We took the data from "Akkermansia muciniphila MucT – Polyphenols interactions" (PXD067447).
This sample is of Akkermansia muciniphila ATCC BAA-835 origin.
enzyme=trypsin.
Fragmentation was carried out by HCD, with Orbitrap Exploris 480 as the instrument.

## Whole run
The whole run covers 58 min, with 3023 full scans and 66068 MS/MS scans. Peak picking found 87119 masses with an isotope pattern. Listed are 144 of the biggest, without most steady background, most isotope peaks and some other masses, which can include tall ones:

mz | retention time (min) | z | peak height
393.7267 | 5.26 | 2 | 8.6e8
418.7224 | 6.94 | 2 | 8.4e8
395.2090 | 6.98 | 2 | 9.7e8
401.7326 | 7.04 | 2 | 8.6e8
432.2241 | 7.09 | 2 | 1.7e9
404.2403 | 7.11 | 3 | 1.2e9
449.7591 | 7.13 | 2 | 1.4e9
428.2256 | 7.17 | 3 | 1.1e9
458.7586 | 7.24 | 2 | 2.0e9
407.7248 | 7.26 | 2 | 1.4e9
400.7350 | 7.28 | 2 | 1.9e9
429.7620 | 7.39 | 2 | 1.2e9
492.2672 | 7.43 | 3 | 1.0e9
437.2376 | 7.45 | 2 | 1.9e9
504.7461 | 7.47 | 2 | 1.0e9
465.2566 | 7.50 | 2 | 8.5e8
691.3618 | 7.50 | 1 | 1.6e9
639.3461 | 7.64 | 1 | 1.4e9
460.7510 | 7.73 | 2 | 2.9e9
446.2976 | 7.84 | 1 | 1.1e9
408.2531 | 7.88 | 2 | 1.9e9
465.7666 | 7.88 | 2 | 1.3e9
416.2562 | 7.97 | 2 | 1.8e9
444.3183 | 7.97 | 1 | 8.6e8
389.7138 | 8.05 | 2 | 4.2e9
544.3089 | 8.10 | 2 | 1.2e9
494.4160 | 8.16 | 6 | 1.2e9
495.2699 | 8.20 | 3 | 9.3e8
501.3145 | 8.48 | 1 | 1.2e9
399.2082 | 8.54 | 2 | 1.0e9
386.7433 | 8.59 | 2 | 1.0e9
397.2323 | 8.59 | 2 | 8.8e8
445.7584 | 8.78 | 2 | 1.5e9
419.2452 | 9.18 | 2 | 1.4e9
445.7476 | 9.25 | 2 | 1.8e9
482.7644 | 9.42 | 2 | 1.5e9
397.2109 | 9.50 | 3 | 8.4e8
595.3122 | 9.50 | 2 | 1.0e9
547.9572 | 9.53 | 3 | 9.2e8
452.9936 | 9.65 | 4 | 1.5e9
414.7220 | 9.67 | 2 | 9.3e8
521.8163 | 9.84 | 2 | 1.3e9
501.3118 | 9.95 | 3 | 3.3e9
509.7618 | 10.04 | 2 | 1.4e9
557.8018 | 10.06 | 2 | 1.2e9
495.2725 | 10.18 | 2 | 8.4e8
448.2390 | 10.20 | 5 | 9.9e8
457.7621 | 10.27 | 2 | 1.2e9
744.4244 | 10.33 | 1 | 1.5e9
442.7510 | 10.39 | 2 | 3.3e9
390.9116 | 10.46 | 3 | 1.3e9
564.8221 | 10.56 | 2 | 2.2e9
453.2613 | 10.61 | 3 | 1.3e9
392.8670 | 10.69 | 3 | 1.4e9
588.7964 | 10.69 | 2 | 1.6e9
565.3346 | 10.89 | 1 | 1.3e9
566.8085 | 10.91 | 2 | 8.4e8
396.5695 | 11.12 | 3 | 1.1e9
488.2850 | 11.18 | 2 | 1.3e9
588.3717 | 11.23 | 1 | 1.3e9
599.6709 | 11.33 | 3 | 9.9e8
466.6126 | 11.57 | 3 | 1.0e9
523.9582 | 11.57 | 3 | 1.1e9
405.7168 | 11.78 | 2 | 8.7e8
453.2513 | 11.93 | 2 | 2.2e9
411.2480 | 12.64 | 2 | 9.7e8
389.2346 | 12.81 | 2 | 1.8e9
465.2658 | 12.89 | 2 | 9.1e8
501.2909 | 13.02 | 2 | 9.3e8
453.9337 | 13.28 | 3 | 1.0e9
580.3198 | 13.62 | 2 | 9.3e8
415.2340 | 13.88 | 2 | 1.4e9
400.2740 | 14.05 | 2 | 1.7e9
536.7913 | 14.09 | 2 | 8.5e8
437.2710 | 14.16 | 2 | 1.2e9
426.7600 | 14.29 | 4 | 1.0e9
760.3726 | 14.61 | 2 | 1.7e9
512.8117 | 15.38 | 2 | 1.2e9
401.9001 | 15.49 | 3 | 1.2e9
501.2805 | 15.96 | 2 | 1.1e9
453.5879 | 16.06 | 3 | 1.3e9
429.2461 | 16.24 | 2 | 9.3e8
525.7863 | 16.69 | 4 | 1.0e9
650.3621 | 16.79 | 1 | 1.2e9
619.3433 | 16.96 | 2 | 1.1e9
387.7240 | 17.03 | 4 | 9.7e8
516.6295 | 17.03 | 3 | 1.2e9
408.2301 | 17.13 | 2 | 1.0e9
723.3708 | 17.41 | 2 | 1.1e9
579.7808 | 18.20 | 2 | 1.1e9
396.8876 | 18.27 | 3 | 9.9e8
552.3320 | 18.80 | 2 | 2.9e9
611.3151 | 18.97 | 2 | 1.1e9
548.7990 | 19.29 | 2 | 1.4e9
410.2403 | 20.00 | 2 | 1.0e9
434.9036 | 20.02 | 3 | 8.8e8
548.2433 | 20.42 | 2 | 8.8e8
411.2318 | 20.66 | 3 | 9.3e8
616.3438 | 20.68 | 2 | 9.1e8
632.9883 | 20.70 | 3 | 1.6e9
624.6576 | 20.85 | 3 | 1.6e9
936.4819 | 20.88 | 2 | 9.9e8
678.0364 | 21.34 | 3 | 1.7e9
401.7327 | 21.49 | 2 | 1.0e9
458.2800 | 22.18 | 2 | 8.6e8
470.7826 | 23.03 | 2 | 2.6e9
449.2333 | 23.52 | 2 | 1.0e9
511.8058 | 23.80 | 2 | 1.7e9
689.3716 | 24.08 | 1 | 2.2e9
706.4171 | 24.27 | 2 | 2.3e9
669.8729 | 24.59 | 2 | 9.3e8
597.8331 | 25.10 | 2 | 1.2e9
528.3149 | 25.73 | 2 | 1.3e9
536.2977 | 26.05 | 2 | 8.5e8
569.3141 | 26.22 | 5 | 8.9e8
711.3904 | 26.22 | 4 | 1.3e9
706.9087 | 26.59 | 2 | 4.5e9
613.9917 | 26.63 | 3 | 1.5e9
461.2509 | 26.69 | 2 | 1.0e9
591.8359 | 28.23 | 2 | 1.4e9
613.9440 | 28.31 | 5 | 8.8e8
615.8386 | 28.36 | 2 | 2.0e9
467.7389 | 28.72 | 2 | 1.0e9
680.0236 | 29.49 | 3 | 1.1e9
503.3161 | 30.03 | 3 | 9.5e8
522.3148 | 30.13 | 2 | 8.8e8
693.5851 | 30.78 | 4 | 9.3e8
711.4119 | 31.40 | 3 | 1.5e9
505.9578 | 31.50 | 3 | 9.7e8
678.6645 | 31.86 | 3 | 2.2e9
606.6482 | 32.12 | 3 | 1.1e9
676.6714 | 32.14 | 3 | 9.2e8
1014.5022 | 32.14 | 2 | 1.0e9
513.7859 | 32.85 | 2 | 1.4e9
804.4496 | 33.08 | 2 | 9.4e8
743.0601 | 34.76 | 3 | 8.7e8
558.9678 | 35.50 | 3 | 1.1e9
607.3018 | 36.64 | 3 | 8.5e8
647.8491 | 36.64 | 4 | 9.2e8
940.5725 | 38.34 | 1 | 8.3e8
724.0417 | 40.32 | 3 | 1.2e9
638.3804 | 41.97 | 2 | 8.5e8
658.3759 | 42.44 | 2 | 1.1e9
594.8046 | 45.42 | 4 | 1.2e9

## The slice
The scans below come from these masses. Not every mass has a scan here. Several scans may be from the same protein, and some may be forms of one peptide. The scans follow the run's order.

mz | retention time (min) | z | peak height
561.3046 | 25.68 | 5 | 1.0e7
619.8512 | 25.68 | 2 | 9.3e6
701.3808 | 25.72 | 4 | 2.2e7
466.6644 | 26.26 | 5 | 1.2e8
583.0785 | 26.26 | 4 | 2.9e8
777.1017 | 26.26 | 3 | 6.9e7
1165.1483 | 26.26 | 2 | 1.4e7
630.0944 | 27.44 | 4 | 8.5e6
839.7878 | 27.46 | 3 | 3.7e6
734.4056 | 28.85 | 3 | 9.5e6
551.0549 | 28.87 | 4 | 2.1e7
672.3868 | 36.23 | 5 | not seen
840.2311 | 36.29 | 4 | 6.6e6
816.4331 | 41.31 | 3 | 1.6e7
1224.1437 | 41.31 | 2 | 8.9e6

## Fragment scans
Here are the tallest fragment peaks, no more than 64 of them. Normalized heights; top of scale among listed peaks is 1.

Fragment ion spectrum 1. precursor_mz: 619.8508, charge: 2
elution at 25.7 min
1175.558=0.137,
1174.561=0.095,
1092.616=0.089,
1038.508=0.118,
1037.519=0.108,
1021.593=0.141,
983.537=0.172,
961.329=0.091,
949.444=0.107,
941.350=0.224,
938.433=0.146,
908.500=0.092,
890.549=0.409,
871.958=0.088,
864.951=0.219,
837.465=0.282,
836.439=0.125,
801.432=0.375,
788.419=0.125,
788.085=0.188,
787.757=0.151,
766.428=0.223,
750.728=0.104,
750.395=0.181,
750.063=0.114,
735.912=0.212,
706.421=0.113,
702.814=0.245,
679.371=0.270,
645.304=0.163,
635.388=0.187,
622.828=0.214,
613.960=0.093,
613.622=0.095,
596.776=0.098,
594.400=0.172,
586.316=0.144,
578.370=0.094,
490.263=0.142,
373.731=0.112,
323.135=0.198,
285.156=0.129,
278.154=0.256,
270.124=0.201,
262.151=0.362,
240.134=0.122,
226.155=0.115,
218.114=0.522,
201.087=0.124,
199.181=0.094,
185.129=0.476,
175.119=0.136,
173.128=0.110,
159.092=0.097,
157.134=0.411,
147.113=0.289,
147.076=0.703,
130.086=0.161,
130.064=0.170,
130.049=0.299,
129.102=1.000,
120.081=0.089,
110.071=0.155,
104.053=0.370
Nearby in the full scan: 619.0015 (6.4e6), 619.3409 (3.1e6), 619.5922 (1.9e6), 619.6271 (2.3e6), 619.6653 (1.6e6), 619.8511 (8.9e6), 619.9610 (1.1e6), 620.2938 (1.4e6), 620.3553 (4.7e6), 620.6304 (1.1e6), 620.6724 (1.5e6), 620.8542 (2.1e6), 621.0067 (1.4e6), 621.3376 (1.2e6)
Annotation: 104.053 immonium M | 130.049 y1-NH3 | 147.076 y1 | 157.134 a2 | 185.129 b2 | 201.087 y2-NH3 | 218.114 y2 | 240.134 int(AAP) | 578.370 int(PKLPAA) | 594.400 b6 | 645.304 y7 | 890.549 b10 | 983.537 y10 | 1021.593 b11 | 1092.616 b12
First choice: LAAPKLPAAGMAQ (99%)

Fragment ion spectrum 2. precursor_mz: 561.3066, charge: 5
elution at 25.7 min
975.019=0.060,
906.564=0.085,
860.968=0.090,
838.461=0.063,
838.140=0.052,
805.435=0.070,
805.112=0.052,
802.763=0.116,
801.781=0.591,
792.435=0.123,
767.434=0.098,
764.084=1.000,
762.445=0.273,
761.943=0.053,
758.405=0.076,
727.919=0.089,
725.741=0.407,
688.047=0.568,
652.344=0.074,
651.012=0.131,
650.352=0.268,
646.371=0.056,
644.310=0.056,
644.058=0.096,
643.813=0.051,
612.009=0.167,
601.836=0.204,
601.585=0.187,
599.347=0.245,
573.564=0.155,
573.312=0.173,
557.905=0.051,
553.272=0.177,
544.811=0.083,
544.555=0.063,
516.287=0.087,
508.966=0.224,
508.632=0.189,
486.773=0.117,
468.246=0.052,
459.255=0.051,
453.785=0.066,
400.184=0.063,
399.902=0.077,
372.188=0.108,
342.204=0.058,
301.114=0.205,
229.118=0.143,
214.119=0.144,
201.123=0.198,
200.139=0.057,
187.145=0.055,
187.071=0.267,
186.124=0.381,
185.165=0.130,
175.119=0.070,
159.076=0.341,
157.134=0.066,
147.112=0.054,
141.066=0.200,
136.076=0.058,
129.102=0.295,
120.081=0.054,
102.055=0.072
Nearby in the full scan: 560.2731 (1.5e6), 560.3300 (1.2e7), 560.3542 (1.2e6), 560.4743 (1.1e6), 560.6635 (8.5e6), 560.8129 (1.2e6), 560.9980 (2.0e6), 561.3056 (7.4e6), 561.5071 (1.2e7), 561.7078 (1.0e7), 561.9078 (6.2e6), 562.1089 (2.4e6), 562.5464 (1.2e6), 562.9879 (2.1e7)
Annotation: 102.055 immonium E | 159.076 a2 | 175.119 y1 | 186.124 int(NV-CO) | 187.071 b2 | 201.123 int(ID-CO) | 214.119 int(NV) | 229.118 int(ID) | 301.114 b3 | 342.204 int(IDI) | 372.188 a4 | 399.902 y10 3+ | 400.184 b4 | 486.773 y8 2+ | 557.905 precursor-NH3 5+ | 599.347 y10 2+ | 612.009 y15 3+ | 650.352 y16 3+ | 688.047 y17 3+ | 725.741 y18 3+ | 727.919 y12 2+ | 758.405 y6-H2O | 764.084 y19 3+ | 792.435 y13 2+ | 801.781 y20 3+ | 860.968 y14 2+ | 975.019 y16 2+
First choice: GENVIDILDLHEKEPKPVRGMKER (99%)

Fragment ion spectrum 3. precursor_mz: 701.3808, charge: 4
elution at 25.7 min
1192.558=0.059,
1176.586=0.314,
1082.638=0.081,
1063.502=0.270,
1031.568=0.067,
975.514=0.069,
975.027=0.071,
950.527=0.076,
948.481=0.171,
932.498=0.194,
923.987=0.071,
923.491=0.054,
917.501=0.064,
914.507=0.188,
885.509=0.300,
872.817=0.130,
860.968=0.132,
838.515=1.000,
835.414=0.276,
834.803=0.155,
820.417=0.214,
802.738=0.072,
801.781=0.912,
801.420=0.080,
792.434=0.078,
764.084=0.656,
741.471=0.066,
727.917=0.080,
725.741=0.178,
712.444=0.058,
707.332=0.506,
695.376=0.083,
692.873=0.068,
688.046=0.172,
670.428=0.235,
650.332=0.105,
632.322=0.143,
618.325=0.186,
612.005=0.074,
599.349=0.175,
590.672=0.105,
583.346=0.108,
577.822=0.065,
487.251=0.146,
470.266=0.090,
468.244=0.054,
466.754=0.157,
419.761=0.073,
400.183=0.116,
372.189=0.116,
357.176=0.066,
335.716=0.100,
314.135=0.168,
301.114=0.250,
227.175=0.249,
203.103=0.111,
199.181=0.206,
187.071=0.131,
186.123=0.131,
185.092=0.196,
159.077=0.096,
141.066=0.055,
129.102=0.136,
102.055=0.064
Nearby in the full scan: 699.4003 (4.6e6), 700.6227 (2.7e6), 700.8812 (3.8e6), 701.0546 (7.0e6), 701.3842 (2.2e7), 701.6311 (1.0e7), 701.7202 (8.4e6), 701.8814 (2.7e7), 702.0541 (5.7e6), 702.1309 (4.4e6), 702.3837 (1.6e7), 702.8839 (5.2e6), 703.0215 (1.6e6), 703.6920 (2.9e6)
The same neutral mass as scan 2, at another charge and at about the same time. The peaks in common include scan 2's y13 2+, y14 2+, y15 3+, y16 2+, y17 3+, y18 3+, y19 3+ and y20 3+.
Annotation: 102.055 immonium E | 159.077 a2 | 187.071 b2 | 301.114 b3 | 372.189 a4 | 400.183 b4 | 599.349 y10 2+ | 612.005 y15 3+ | 688.046 y17 3+ | 725.741 y18 3+ | 727.917 y12 2+ | 764.084 y19 3+ | 792.434 y13 2+ | 801.781 y20 3+ | 834.803 y21 3+ | 860.968 y14 2+ | 872.817 y22 3+ | 917.501 y15 2+ | 975.027 y16 2+ | 1031.568 y17 2+ | 1082.638 y9-H2O
First choice: GENVIDILDLHEKEPKPVRGMKER (99%)

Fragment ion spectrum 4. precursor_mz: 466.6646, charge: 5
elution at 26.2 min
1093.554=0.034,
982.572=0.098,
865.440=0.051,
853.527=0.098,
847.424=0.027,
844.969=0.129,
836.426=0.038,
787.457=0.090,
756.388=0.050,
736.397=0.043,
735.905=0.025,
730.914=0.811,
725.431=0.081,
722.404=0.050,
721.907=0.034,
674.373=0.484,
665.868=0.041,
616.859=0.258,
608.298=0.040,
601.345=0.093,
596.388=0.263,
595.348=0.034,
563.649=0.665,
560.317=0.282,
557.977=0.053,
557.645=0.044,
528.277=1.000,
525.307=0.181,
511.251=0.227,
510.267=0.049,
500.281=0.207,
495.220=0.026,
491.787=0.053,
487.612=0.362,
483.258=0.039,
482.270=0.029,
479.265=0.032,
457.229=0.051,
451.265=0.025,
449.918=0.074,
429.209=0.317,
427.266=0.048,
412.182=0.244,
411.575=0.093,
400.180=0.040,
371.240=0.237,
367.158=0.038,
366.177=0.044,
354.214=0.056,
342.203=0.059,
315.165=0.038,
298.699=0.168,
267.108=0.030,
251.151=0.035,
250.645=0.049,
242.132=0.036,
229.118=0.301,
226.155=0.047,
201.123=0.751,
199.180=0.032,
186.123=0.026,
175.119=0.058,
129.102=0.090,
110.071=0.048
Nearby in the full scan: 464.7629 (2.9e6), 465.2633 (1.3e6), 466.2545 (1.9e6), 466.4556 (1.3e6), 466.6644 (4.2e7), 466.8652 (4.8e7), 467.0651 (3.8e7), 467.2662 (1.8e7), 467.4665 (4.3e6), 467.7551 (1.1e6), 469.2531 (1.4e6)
Annotation: 110.071 immonium H | 175.119 y1 | 186.123 b2 | 201.123 int(ID-CO) | 226.155 int(PK) | 229.118 int(ID) | 251.151 int(LH) | 267.108 int(HE) | 298.699 y5 2+ | 315.165 b3 | 342.203 int(IDI) | 354.214 y3-NH3 | 366.177 int(DLH) | 371.240 y3 | 400.180 int(GENV) | 411.575 y10 3+ | 412.182 b4-NH3 | 427.266 y7 2+ | 429.209 b4 | 449.918 b12 3+ | 457.229 int(DILD) | 487.612 y12 3+ | 491.787 b9 2+ | 495.220 int(DLHE) | 500.281 a5 | 510.267 b5-H2O | 511.251 b5-NH3 | 525.307 y13 3+ | 528.277 b5 | 560.317 y9 2+ | 563.649 y14 3+ | 596.388 y5 | 601.345 y15 3+ | 616.859 y10 2+ | 674.373 b12 2+ | 721.907 y12-H2O 2+ | 722.404 y12-NH3 2+ | 725.431 y6 | 730.914 y12 2+ | 756.388 b7 | 787.457 y13 2+ | 844.969 y14 2+ | 853.527 y7
First choice: KGENVIDILDLHEKEPKPVR (99%)

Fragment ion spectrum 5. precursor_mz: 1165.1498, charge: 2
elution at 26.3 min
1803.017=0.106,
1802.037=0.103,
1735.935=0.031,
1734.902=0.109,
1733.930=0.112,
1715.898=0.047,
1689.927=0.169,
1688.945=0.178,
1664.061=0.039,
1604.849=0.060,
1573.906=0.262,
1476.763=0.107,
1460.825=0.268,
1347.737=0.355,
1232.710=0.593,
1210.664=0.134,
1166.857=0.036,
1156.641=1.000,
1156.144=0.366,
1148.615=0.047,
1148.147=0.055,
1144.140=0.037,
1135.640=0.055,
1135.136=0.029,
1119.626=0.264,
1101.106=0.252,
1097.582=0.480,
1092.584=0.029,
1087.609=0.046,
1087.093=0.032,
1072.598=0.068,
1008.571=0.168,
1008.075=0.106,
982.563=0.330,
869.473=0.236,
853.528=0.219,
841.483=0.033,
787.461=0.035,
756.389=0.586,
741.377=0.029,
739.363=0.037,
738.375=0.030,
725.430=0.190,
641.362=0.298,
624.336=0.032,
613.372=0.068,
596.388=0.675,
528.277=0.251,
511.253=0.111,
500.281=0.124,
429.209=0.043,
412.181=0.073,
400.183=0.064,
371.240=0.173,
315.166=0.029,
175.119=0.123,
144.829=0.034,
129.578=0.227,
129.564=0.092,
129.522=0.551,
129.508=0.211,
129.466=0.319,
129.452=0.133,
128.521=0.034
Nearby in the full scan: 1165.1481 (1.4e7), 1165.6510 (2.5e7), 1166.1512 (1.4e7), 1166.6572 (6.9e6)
Same neutral mass as scan 4, at another charge and at about the same time. Shared peaks include scan 4's b5, b7, y1, y3, y5, y6, y7 and y13 2+.
Annotation: 175.119 y1 | 315.166 b3 | 371.240 y3 | 400.183 int(GENV) | 412.181 b4-NH3 | 429.209 b4 | 500.281 a5 | 511.253 b5-NH3 | 528.277 b5 | 596.388 y5 | 624.336 b6-NH3 | 641.362 b6 | 725.430 y6 | 738.375 b7-H2O | 739.363 b7-NH3 | 756.389 b7 | 787.461 y13 2+ | 841.483 a8 | 853.528 y7 | 869.473 b8 | 982.563 b9 | 1008.075 y17 2+ | 1008.571 y17 2+ M+1 | 1072.598 y18 2+ | 1092.584 y19-NH3 2+ | 1097.582 b10 | 1101.106 y19 2+ | 1119.626 y9 | 1156.144 precursor-H2O 2+ | 1156.641 precursor-NH3 2+ | 1210.664 b11 | 1232.710 y10 | 1347.737 b12 | 1460.825 y12 | 1476.763 b13 | 1573.906 y13 | 1604.849 b14 | 1688.945 y14 | 1715.898 b15-H2O
First choice: KGENVIDILDLHEKEPKPVR (99%)

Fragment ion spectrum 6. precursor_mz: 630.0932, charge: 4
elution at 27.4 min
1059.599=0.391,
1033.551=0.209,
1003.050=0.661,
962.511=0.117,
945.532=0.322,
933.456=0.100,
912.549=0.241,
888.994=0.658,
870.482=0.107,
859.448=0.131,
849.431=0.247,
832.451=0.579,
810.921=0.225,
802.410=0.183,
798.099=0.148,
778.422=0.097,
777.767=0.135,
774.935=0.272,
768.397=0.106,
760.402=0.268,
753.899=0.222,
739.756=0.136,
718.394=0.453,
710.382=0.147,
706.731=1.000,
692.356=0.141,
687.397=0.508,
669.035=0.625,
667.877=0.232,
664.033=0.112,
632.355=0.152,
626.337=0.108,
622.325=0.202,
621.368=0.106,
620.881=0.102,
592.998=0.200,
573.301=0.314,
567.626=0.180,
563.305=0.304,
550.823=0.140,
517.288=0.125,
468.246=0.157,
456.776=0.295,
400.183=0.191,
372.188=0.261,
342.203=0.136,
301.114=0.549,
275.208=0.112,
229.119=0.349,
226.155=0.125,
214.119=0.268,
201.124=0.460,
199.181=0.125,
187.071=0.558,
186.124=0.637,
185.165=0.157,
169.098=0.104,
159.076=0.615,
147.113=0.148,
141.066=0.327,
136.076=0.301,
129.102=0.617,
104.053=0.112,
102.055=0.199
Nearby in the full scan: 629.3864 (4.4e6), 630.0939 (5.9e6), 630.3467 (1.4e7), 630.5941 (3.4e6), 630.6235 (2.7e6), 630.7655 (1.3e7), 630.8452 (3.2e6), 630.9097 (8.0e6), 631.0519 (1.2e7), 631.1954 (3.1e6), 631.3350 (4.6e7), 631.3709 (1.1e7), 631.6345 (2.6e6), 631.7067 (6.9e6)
Relative to scan 3, the neutral mass is about 285.15 Da lighter. Shared peaks include scan 3's b2, b3 and b4. Shifted by that mass, divided by the ion's charge: that scan's y10 2+ to 456.776 (y8 2+ here), y14 2+ to 718.394 (y12 2+ here), y15 2+ to 774.935 (y13 2+ here), y16 2+ to 832.451 (y14 2+ here), y17 2+ to 888.994 (y15 2+ here).
Annotation: 102.055 immonium E | 104.053 immonium M | 129.102 y1-H2O | 147.113 y1 | 159.076 a2 | 186.124 int(NV-CO) | 187.071 b2 | 201.124 int(ID-CO) | 214.119 int(NV) | 226.155 int(PK) | 229.119 int(ID) | 301.114 b3 | 342.203 int(IDI) | 372.188 a4 | 400.183 b4 | 456.776 y8 2+ | 592.998 y15 3+ | 669.035 y17 3+ | 687.397 y6 | 706.731 y18 3+ | 718.394 y12 2+ | 739.756 y19 3+ | 774.935 y13 2+ | 777.767 y20 3+ | 832.451 y14 2+ | 888.994 y15 2+ | 912.549 y8 | 945.532 y16 2+ | 1003.050 y17 2+ | 1059.599 y18 2+
First choice: GENVIDILDLHEKEPKPVRGMK (99%)

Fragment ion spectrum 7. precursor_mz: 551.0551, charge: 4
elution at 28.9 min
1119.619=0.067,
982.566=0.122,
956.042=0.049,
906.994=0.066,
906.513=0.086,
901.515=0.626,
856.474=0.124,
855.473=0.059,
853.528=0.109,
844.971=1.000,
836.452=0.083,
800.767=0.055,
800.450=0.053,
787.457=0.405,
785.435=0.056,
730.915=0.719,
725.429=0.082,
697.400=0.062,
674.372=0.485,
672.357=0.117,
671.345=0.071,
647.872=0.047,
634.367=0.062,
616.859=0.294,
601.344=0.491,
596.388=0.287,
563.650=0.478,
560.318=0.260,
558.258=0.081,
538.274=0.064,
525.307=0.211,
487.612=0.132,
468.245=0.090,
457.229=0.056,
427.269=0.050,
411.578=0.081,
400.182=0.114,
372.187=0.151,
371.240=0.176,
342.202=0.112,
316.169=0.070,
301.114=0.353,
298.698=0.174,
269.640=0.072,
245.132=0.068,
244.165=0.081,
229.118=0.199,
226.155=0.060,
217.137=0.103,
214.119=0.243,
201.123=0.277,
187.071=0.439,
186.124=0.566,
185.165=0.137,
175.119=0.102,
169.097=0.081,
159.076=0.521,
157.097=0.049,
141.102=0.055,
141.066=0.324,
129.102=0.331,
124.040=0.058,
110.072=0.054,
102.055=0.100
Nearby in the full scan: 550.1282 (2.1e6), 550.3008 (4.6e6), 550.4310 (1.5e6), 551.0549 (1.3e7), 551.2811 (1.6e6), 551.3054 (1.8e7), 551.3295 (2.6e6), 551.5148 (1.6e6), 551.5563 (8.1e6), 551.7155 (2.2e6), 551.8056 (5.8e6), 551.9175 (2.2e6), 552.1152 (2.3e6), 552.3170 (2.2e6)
Against scan 5, the neutral mass is about 128.09 Da lighter. Recurring here: that scan's y1, y3, y5, y6, y7, y9 and y13 2+. Shifted by that mass: scan 5's b3 to 187.071 (b2 here), b4 to 301.114 (b3 here), b5 to 400.182 (b4 here).
Annotation: 102.055 immonium E | 110.072 immonium H | 159.076 a2 | 175.119 y1 | 186.124 y3 2+ | 187.071 b2 | 201.123 int(ID-CO) | 214.119 int(NV) | 226.155 int(PK) | 229.118 int(ID) | 298.698 y5 2+ | 301.114 b3 | 342.202 int(IDI) | 371.240 y3 | 372.187 a4 | 400.182 b4 | 411.578 y10 3+ | 427.269 y7 2+ | 457.229 int(DILD) | 487.612 y12 3+ | 525.307 y13 3+ | 560.318 y9 2+ | 563.650 y14 3+ | 596.388 y5 | 601.344 y15 3+ | 616.859 y10 2+ | 634.367 y16 3+ | 674.372 y11 2+ | 725.429 y6 | 730.915 y12 2+ | 787.457 y13 2+ | 836.452 b8-H2O | 844.971 y14 2+ | 853.528 y7 | 901.515 y15 2+ | 982.566 y8 | 1119.619 y9
First choice: GENVIDILDLHEKEPKPVR (99%)

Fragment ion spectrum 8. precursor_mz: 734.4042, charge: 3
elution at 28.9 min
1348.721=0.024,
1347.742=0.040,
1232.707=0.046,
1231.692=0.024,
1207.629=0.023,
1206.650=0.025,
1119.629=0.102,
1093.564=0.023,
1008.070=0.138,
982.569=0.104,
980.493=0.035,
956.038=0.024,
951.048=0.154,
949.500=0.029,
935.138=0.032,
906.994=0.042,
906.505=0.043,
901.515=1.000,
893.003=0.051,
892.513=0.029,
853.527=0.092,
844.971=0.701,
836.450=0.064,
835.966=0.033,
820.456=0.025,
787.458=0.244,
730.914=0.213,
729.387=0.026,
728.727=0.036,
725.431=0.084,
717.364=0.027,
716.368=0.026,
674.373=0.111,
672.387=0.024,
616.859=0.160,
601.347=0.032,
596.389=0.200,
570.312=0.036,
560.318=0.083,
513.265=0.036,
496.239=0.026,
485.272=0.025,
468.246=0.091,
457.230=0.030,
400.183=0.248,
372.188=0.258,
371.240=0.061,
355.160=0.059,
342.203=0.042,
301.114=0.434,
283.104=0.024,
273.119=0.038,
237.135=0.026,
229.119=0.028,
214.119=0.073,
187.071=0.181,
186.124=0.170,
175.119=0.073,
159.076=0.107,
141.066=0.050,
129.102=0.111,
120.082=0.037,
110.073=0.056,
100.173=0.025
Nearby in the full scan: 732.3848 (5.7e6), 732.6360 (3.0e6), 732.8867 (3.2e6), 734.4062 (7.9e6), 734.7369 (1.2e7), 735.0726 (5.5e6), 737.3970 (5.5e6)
The same neutral mass as scan 7, at another charge and at about the same time. Shared peaks include that scan's y9, y9 2+, y10 2+, y11 2+, y12 2+, y13 2+, y14 2+ and y15 2+.
Annotation: 110.073 immonium H | 159.076 a2 | 175.119 y1 | 186.124 y3 2+ | 187.071 b2 | 214.119 int(NV) | 229.119 int(ID) | 273.119 a3 | 283.104 b3-H2O | 301.114 b3 | 342.203 int(IDI) | 371.240 y3 | 372.188 a4 | 400.183 b4 | 457.230 int(DILD) | 485.272 a5 | 496.239 b5-NH3 | 513.265 b5 | 560.318 y9 2+ | 596.389 y5 | 616.859 y10 2+ | 674.373 y11 2+ | 725.431 y6 | 728.727 precursor-NH3 3+ | 730.914 y12 2+ | 787.458 y13 2+ | 835.966 y14-H2O 2+ | 836.450 b8-H2O | 844.971 y14 2+ | 853.527 y7 | 892.513 y15-H2O 2+ | 893.003 y15-NH3 2+ | 901.515 y15 2+ | 951.048 y16 2+ | 982.569 y8 | 1008.070 y17 2+ | 1119.629 y9 | 1232.707 y10 | 1347.742 y11
First choice: GENVIDILDLHEKEPKPVR (99%)

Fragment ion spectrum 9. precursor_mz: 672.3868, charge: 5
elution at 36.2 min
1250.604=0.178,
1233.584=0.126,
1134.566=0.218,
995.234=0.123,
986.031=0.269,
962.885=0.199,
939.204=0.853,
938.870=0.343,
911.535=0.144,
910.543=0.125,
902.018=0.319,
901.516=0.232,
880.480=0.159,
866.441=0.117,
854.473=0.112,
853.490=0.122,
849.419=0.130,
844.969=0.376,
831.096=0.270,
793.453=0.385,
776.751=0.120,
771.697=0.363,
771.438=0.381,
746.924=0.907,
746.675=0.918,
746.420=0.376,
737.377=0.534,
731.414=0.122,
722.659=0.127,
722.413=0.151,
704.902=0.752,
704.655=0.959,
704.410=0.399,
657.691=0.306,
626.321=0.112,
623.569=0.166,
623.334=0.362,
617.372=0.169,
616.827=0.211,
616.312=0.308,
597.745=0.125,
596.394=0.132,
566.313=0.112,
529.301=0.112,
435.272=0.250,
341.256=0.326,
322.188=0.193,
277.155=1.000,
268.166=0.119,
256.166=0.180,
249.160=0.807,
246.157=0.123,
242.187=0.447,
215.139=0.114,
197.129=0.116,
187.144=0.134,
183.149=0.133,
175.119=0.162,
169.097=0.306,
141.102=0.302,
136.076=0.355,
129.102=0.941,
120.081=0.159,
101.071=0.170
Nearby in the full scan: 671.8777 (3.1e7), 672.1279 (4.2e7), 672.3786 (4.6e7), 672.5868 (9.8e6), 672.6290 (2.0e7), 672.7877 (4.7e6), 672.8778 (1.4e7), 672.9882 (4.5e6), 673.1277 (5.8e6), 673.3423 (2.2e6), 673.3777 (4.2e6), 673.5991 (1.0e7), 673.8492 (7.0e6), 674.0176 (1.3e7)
Relative to scan 4, the neutral mass is about 1028.61 Da heavier. Shared peaks include that scan's y1, y5 and y14 2+.
Annotation: 120.081 immonium F | 136.076 immonium Y | 175.119 y1 | 249.160 a2 | 277.155 b2 | 596.394 y5 | 844.969 y14 2+ | 901.516 b8 | 938.870 y24 3+ | 939.204 y24 3+ M+1
First choice: LYVPAPFLKKGENVIDILDLHEKEPKPVR (60%)
Probable co-eluting peptide: LKVPTLEGAATIKLPEGTQNGMIFR (4+, m/z 671.88): 242.187 b2 | 322.188 y2 | 341.256 b3 | 435.272 y3 | 566.313 y4 | 623.334 y5 | 737.377 y6

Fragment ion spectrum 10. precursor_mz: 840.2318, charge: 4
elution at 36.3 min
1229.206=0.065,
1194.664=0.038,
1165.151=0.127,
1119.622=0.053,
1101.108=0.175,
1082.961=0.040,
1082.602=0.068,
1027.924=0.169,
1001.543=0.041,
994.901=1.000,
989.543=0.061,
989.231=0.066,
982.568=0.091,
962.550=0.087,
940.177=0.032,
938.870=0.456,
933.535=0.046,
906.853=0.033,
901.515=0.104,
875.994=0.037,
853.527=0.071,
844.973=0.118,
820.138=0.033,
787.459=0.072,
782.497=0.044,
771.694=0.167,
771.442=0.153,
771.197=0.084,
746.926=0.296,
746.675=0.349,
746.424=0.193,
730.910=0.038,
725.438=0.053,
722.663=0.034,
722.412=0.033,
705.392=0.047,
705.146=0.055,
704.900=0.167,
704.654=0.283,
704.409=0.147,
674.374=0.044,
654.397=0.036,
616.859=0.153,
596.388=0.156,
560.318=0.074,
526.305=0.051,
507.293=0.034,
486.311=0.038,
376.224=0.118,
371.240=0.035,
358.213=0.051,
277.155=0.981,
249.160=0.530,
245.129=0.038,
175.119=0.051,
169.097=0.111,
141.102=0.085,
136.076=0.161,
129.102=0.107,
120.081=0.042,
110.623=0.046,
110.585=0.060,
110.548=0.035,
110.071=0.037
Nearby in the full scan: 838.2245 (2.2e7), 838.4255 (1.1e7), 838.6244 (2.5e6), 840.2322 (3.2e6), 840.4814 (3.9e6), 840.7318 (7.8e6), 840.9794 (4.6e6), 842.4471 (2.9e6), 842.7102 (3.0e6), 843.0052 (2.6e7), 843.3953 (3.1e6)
Against scan 4, the neutral mass is about 1028.61 Da heavier. Shared peaks include that scan's y5, y6, y7, y9 2+, y10 2+, y12 2+, y13 2+ and y14 2+.
Annotation: 110.071 immonium H | 120.081 immonium F | 136.076 immonium Y | 141.102 int(PA-CO) | 169.097 int(PA) | 175.119 y1 | 245.129 int(PF) | 249.160 a2 | 277.155 b2 | 358.213 b3-H2O | 371.240 y3 | 376.224 b3 | 486.311 int(PFLK) | 526.305 b5-H2O | 560.318 y9 2+ | 596.388 y5 | 616.859 y10 2+ | 654.397 int(PAPFLK) | 674.374 y11 2+ | 725.438 y6 | 730.910 y12 2+ | 746.424 y26 4+ | 746.675 y26 4+ M+1 | 746.926 y26 4+ M+2 | 771.197 y27 4+ | 771.442 y27 4+ M+1 | 771.694 y27 4+ M+2 | 787.459 y13 2+ | 844.973 y14 2+ | 853.527 y7 | 901.515 b8 | 938.870 y24 3+ | 962.550 y25 3+ | 982.568 y8 | 994.901 y26 3+ | 1027.924 y27 3+ | 1101.108 y19 2+ | 1119.622 y9 | 1165.151 y20 2+ | 1229.206 y21 2+
First choice: LYVPAPFLKKGENVIDILDLHEKEPKPVR (99%)

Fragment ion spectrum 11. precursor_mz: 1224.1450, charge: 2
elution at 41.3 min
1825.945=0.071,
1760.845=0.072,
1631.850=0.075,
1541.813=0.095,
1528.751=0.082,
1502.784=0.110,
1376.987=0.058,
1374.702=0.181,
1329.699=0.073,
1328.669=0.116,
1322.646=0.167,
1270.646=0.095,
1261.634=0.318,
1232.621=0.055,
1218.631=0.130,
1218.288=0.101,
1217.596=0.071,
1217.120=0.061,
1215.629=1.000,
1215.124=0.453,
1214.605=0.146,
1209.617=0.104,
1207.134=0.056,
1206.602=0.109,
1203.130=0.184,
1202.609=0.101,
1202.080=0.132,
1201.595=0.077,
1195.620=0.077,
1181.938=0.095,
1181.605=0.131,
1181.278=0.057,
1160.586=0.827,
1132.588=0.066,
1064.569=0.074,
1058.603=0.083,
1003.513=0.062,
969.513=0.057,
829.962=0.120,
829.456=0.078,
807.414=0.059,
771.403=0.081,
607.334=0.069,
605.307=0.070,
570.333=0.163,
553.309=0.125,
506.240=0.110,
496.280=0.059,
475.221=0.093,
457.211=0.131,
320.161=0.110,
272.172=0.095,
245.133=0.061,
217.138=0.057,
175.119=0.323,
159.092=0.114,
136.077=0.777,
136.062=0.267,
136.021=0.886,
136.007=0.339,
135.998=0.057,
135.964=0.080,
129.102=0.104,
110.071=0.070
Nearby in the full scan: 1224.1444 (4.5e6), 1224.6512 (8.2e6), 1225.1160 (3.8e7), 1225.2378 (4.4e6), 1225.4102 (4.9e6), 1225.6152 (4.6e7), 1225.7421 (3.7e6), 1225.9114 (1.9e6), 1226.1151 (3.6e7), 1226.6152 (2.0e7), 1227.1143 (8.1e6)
Annotation: 136.077 immonium Y | 159.092 immonium W | 175.119 y1 | 320.161 b3 | 496.280 y4-NH3 | 506.240 b4 | 553.309 y5-NH3 | 570.333 y5 | 605.307 b5 | 771.403 y13-NH3 2+ | 969.513 y8 | 1003.513 b9 | 1064.569 y18 2+ | 1132.588 y9 | 1195.620 y20 2+ | 1215.124 precursor-H2O 2+ | 1215.629 precursor-NH3 2+ | 1328.669 y11-NH3 | 1541.813 y13-NH3 | 1760.845 b15-H2O | 1825.945 y16-NH3
First choice: GYVWVNGINVGRYWNVGPQLR (90%)
Probable co-eluting peptide: MIETITEEQLTPQQAEFWVR (2+, m/z 1225.12): 245.133 b2 | 475.221 b4 | 607.334 y4 | 807.414 y6 | 1160.586 y9 | 1261.634 y10

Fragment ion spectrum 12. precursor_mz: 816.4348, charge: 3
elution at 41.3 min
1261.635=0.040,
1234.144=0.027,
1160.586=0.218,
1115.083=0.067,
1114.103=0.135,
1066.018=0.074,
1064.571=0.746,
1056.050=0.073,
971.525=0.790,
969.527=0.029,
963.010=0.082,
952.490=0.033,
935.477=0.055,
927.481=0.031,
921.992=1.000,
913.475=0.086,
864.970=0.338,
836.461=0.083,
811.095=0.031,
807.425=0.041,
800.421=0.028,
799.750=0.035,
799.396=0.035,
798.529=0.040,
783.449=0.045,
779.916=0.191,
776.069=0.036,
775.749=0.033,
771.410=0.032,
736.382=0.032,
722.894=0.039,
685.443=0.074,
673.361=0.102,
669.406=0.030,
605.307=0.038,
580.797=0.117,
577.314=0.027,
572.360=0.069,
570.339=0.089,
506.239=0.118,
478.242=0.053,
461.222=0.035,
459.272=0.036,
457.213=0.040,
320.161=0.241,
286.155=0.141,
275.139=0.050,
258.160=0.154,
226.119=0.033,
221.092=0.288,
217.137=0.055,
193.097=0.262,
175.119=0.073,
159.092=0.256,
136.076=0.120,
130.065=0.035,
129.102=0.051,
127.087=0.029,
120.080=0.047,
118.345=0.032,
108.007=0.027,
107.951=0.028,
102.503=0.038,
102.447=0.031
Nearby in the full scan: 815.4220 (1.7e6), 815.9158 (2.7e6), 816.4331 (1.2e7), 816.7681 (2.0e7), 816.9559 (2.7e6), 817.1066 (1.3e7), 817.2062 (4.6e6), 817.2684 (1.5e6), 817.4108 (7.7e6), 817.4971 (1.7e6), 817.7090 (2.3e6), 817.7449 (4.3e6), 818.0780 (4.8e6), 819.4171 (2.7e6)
Same neutral mass as scan 11, at another charge and at about the same time. The peaks in common include that scan's b3, b4, b5, y1, y5, y8 and y18 2+.
Annotation: 136.076 immonium Y | 159.092 immonium W | 175.119 y1 | 193.097 a2 | 221.092 b2 | 226.119 int(PQ) | 258.160 int(VW-CO) | 286.155 int(VW) | 320.161 b3 | 478.242 a4 | 506.239 b4 | 570.339 y5 | 577.314 a5 | 605.307 b5 | 669.406 y6 | 673.361 y11 2+ | 722.894 y12 2+ | 771.410 y13-NH3 2+ | 779.916 y13 2+ | 783.449 y7 | 836.461 y14 2+ | 864.970 y15 2+ | 913.475 y16-NH3 2+ | 921.992 y16 2+ | 963.010 y17-NH3 2+ | 969.527 y8 | 971.525 y17 2+ | 1056.050 y18-NH3 2+ | 1064.571 y18 2+ | 1114.103 y19 2+
First choice: GYVWVNGINVGRYWNVGPQLR (99%)
Probable co-eluting peptide: MIETITEEQLTPQQAEFWVR (3+, m/z 817.08): 736.382 y5 | 935.477 y7 | 1160.586 y9 | 1261.635 y10

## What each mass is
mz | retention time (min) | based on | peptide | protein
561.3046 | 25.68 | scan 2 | GENVIDILDLHEKEPKPVRGMKER | Beta-galactosidase (B2UQ71)
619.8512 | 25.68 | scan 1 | LAAPKLPAAGMAQ | DUF4197 domain-containing protein (B2UL74)
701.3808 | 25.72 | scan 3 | GENVIDILDLHEKEPKPVRGMKER | Beta-galactosidase (B2UQ71)
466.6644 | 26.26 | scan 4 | KGENVIDILDLHEKEPKPVR | Beta-galactosidase (B2UQ71)
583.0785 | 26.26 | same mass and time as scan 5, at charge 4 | KGENVIDILDLHEKEPKPVR | Beta-galactosidase (B2UQ71)
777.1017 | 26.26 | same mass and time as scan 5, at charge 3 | KGENVIDILDLHEKEPKPVR | Beta-galactosidase (B2UQ71)
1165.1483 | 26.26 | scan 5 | KGENVIDILDLHEKEPKPVR | Beta-galactosidase (B2UQ71)
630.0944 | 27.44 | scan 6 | GENVIDILDLHEKEPKPVRGMK | Beta-galactosidase (B2UQ71)
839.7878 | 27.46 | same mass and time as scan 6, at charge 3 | GENVIDILDLHEKEPKPVRGMK | Beta-galactosidase (B2UQ71)
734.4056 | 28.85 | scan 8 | GENVIDILDLHEKEPKPVR | Beta-galactosidase (B2UQ71)
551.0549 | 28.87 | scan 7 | GENVIDILDLHEKEPKPVR | Beta-galactosidase (B2UQ71)
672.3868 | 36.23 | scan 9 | LYVPAPFLKKGENVIDILDLHEKEPKPVR (uncertain) | Beta-galactosidase (B2UQ71), if the peptide is right
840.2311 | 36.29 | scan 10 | LYVPAPFLKKGENVIDILDLHEKEPKPVR | Beta-galactosidase (B2UQ71)
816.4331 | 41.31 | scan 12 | GYVWVNGINVGRYWNVGPQLR | Beta-galactosidase (B2UQ71)
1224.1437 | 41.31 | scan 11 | GYVWVNGINVGRYWNVGPQLR | Beta-galactosidase (B2UQ71)

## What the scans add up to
- Scans 2, 3, 4, 5, 6, 7, 8, 10, 11 and 12: 6 peptides of Beta-galactosidase (Amuc_0771, B2UQ71). These scans cover residues 573-627 of its 643 residues. Scan 9 may belong here too.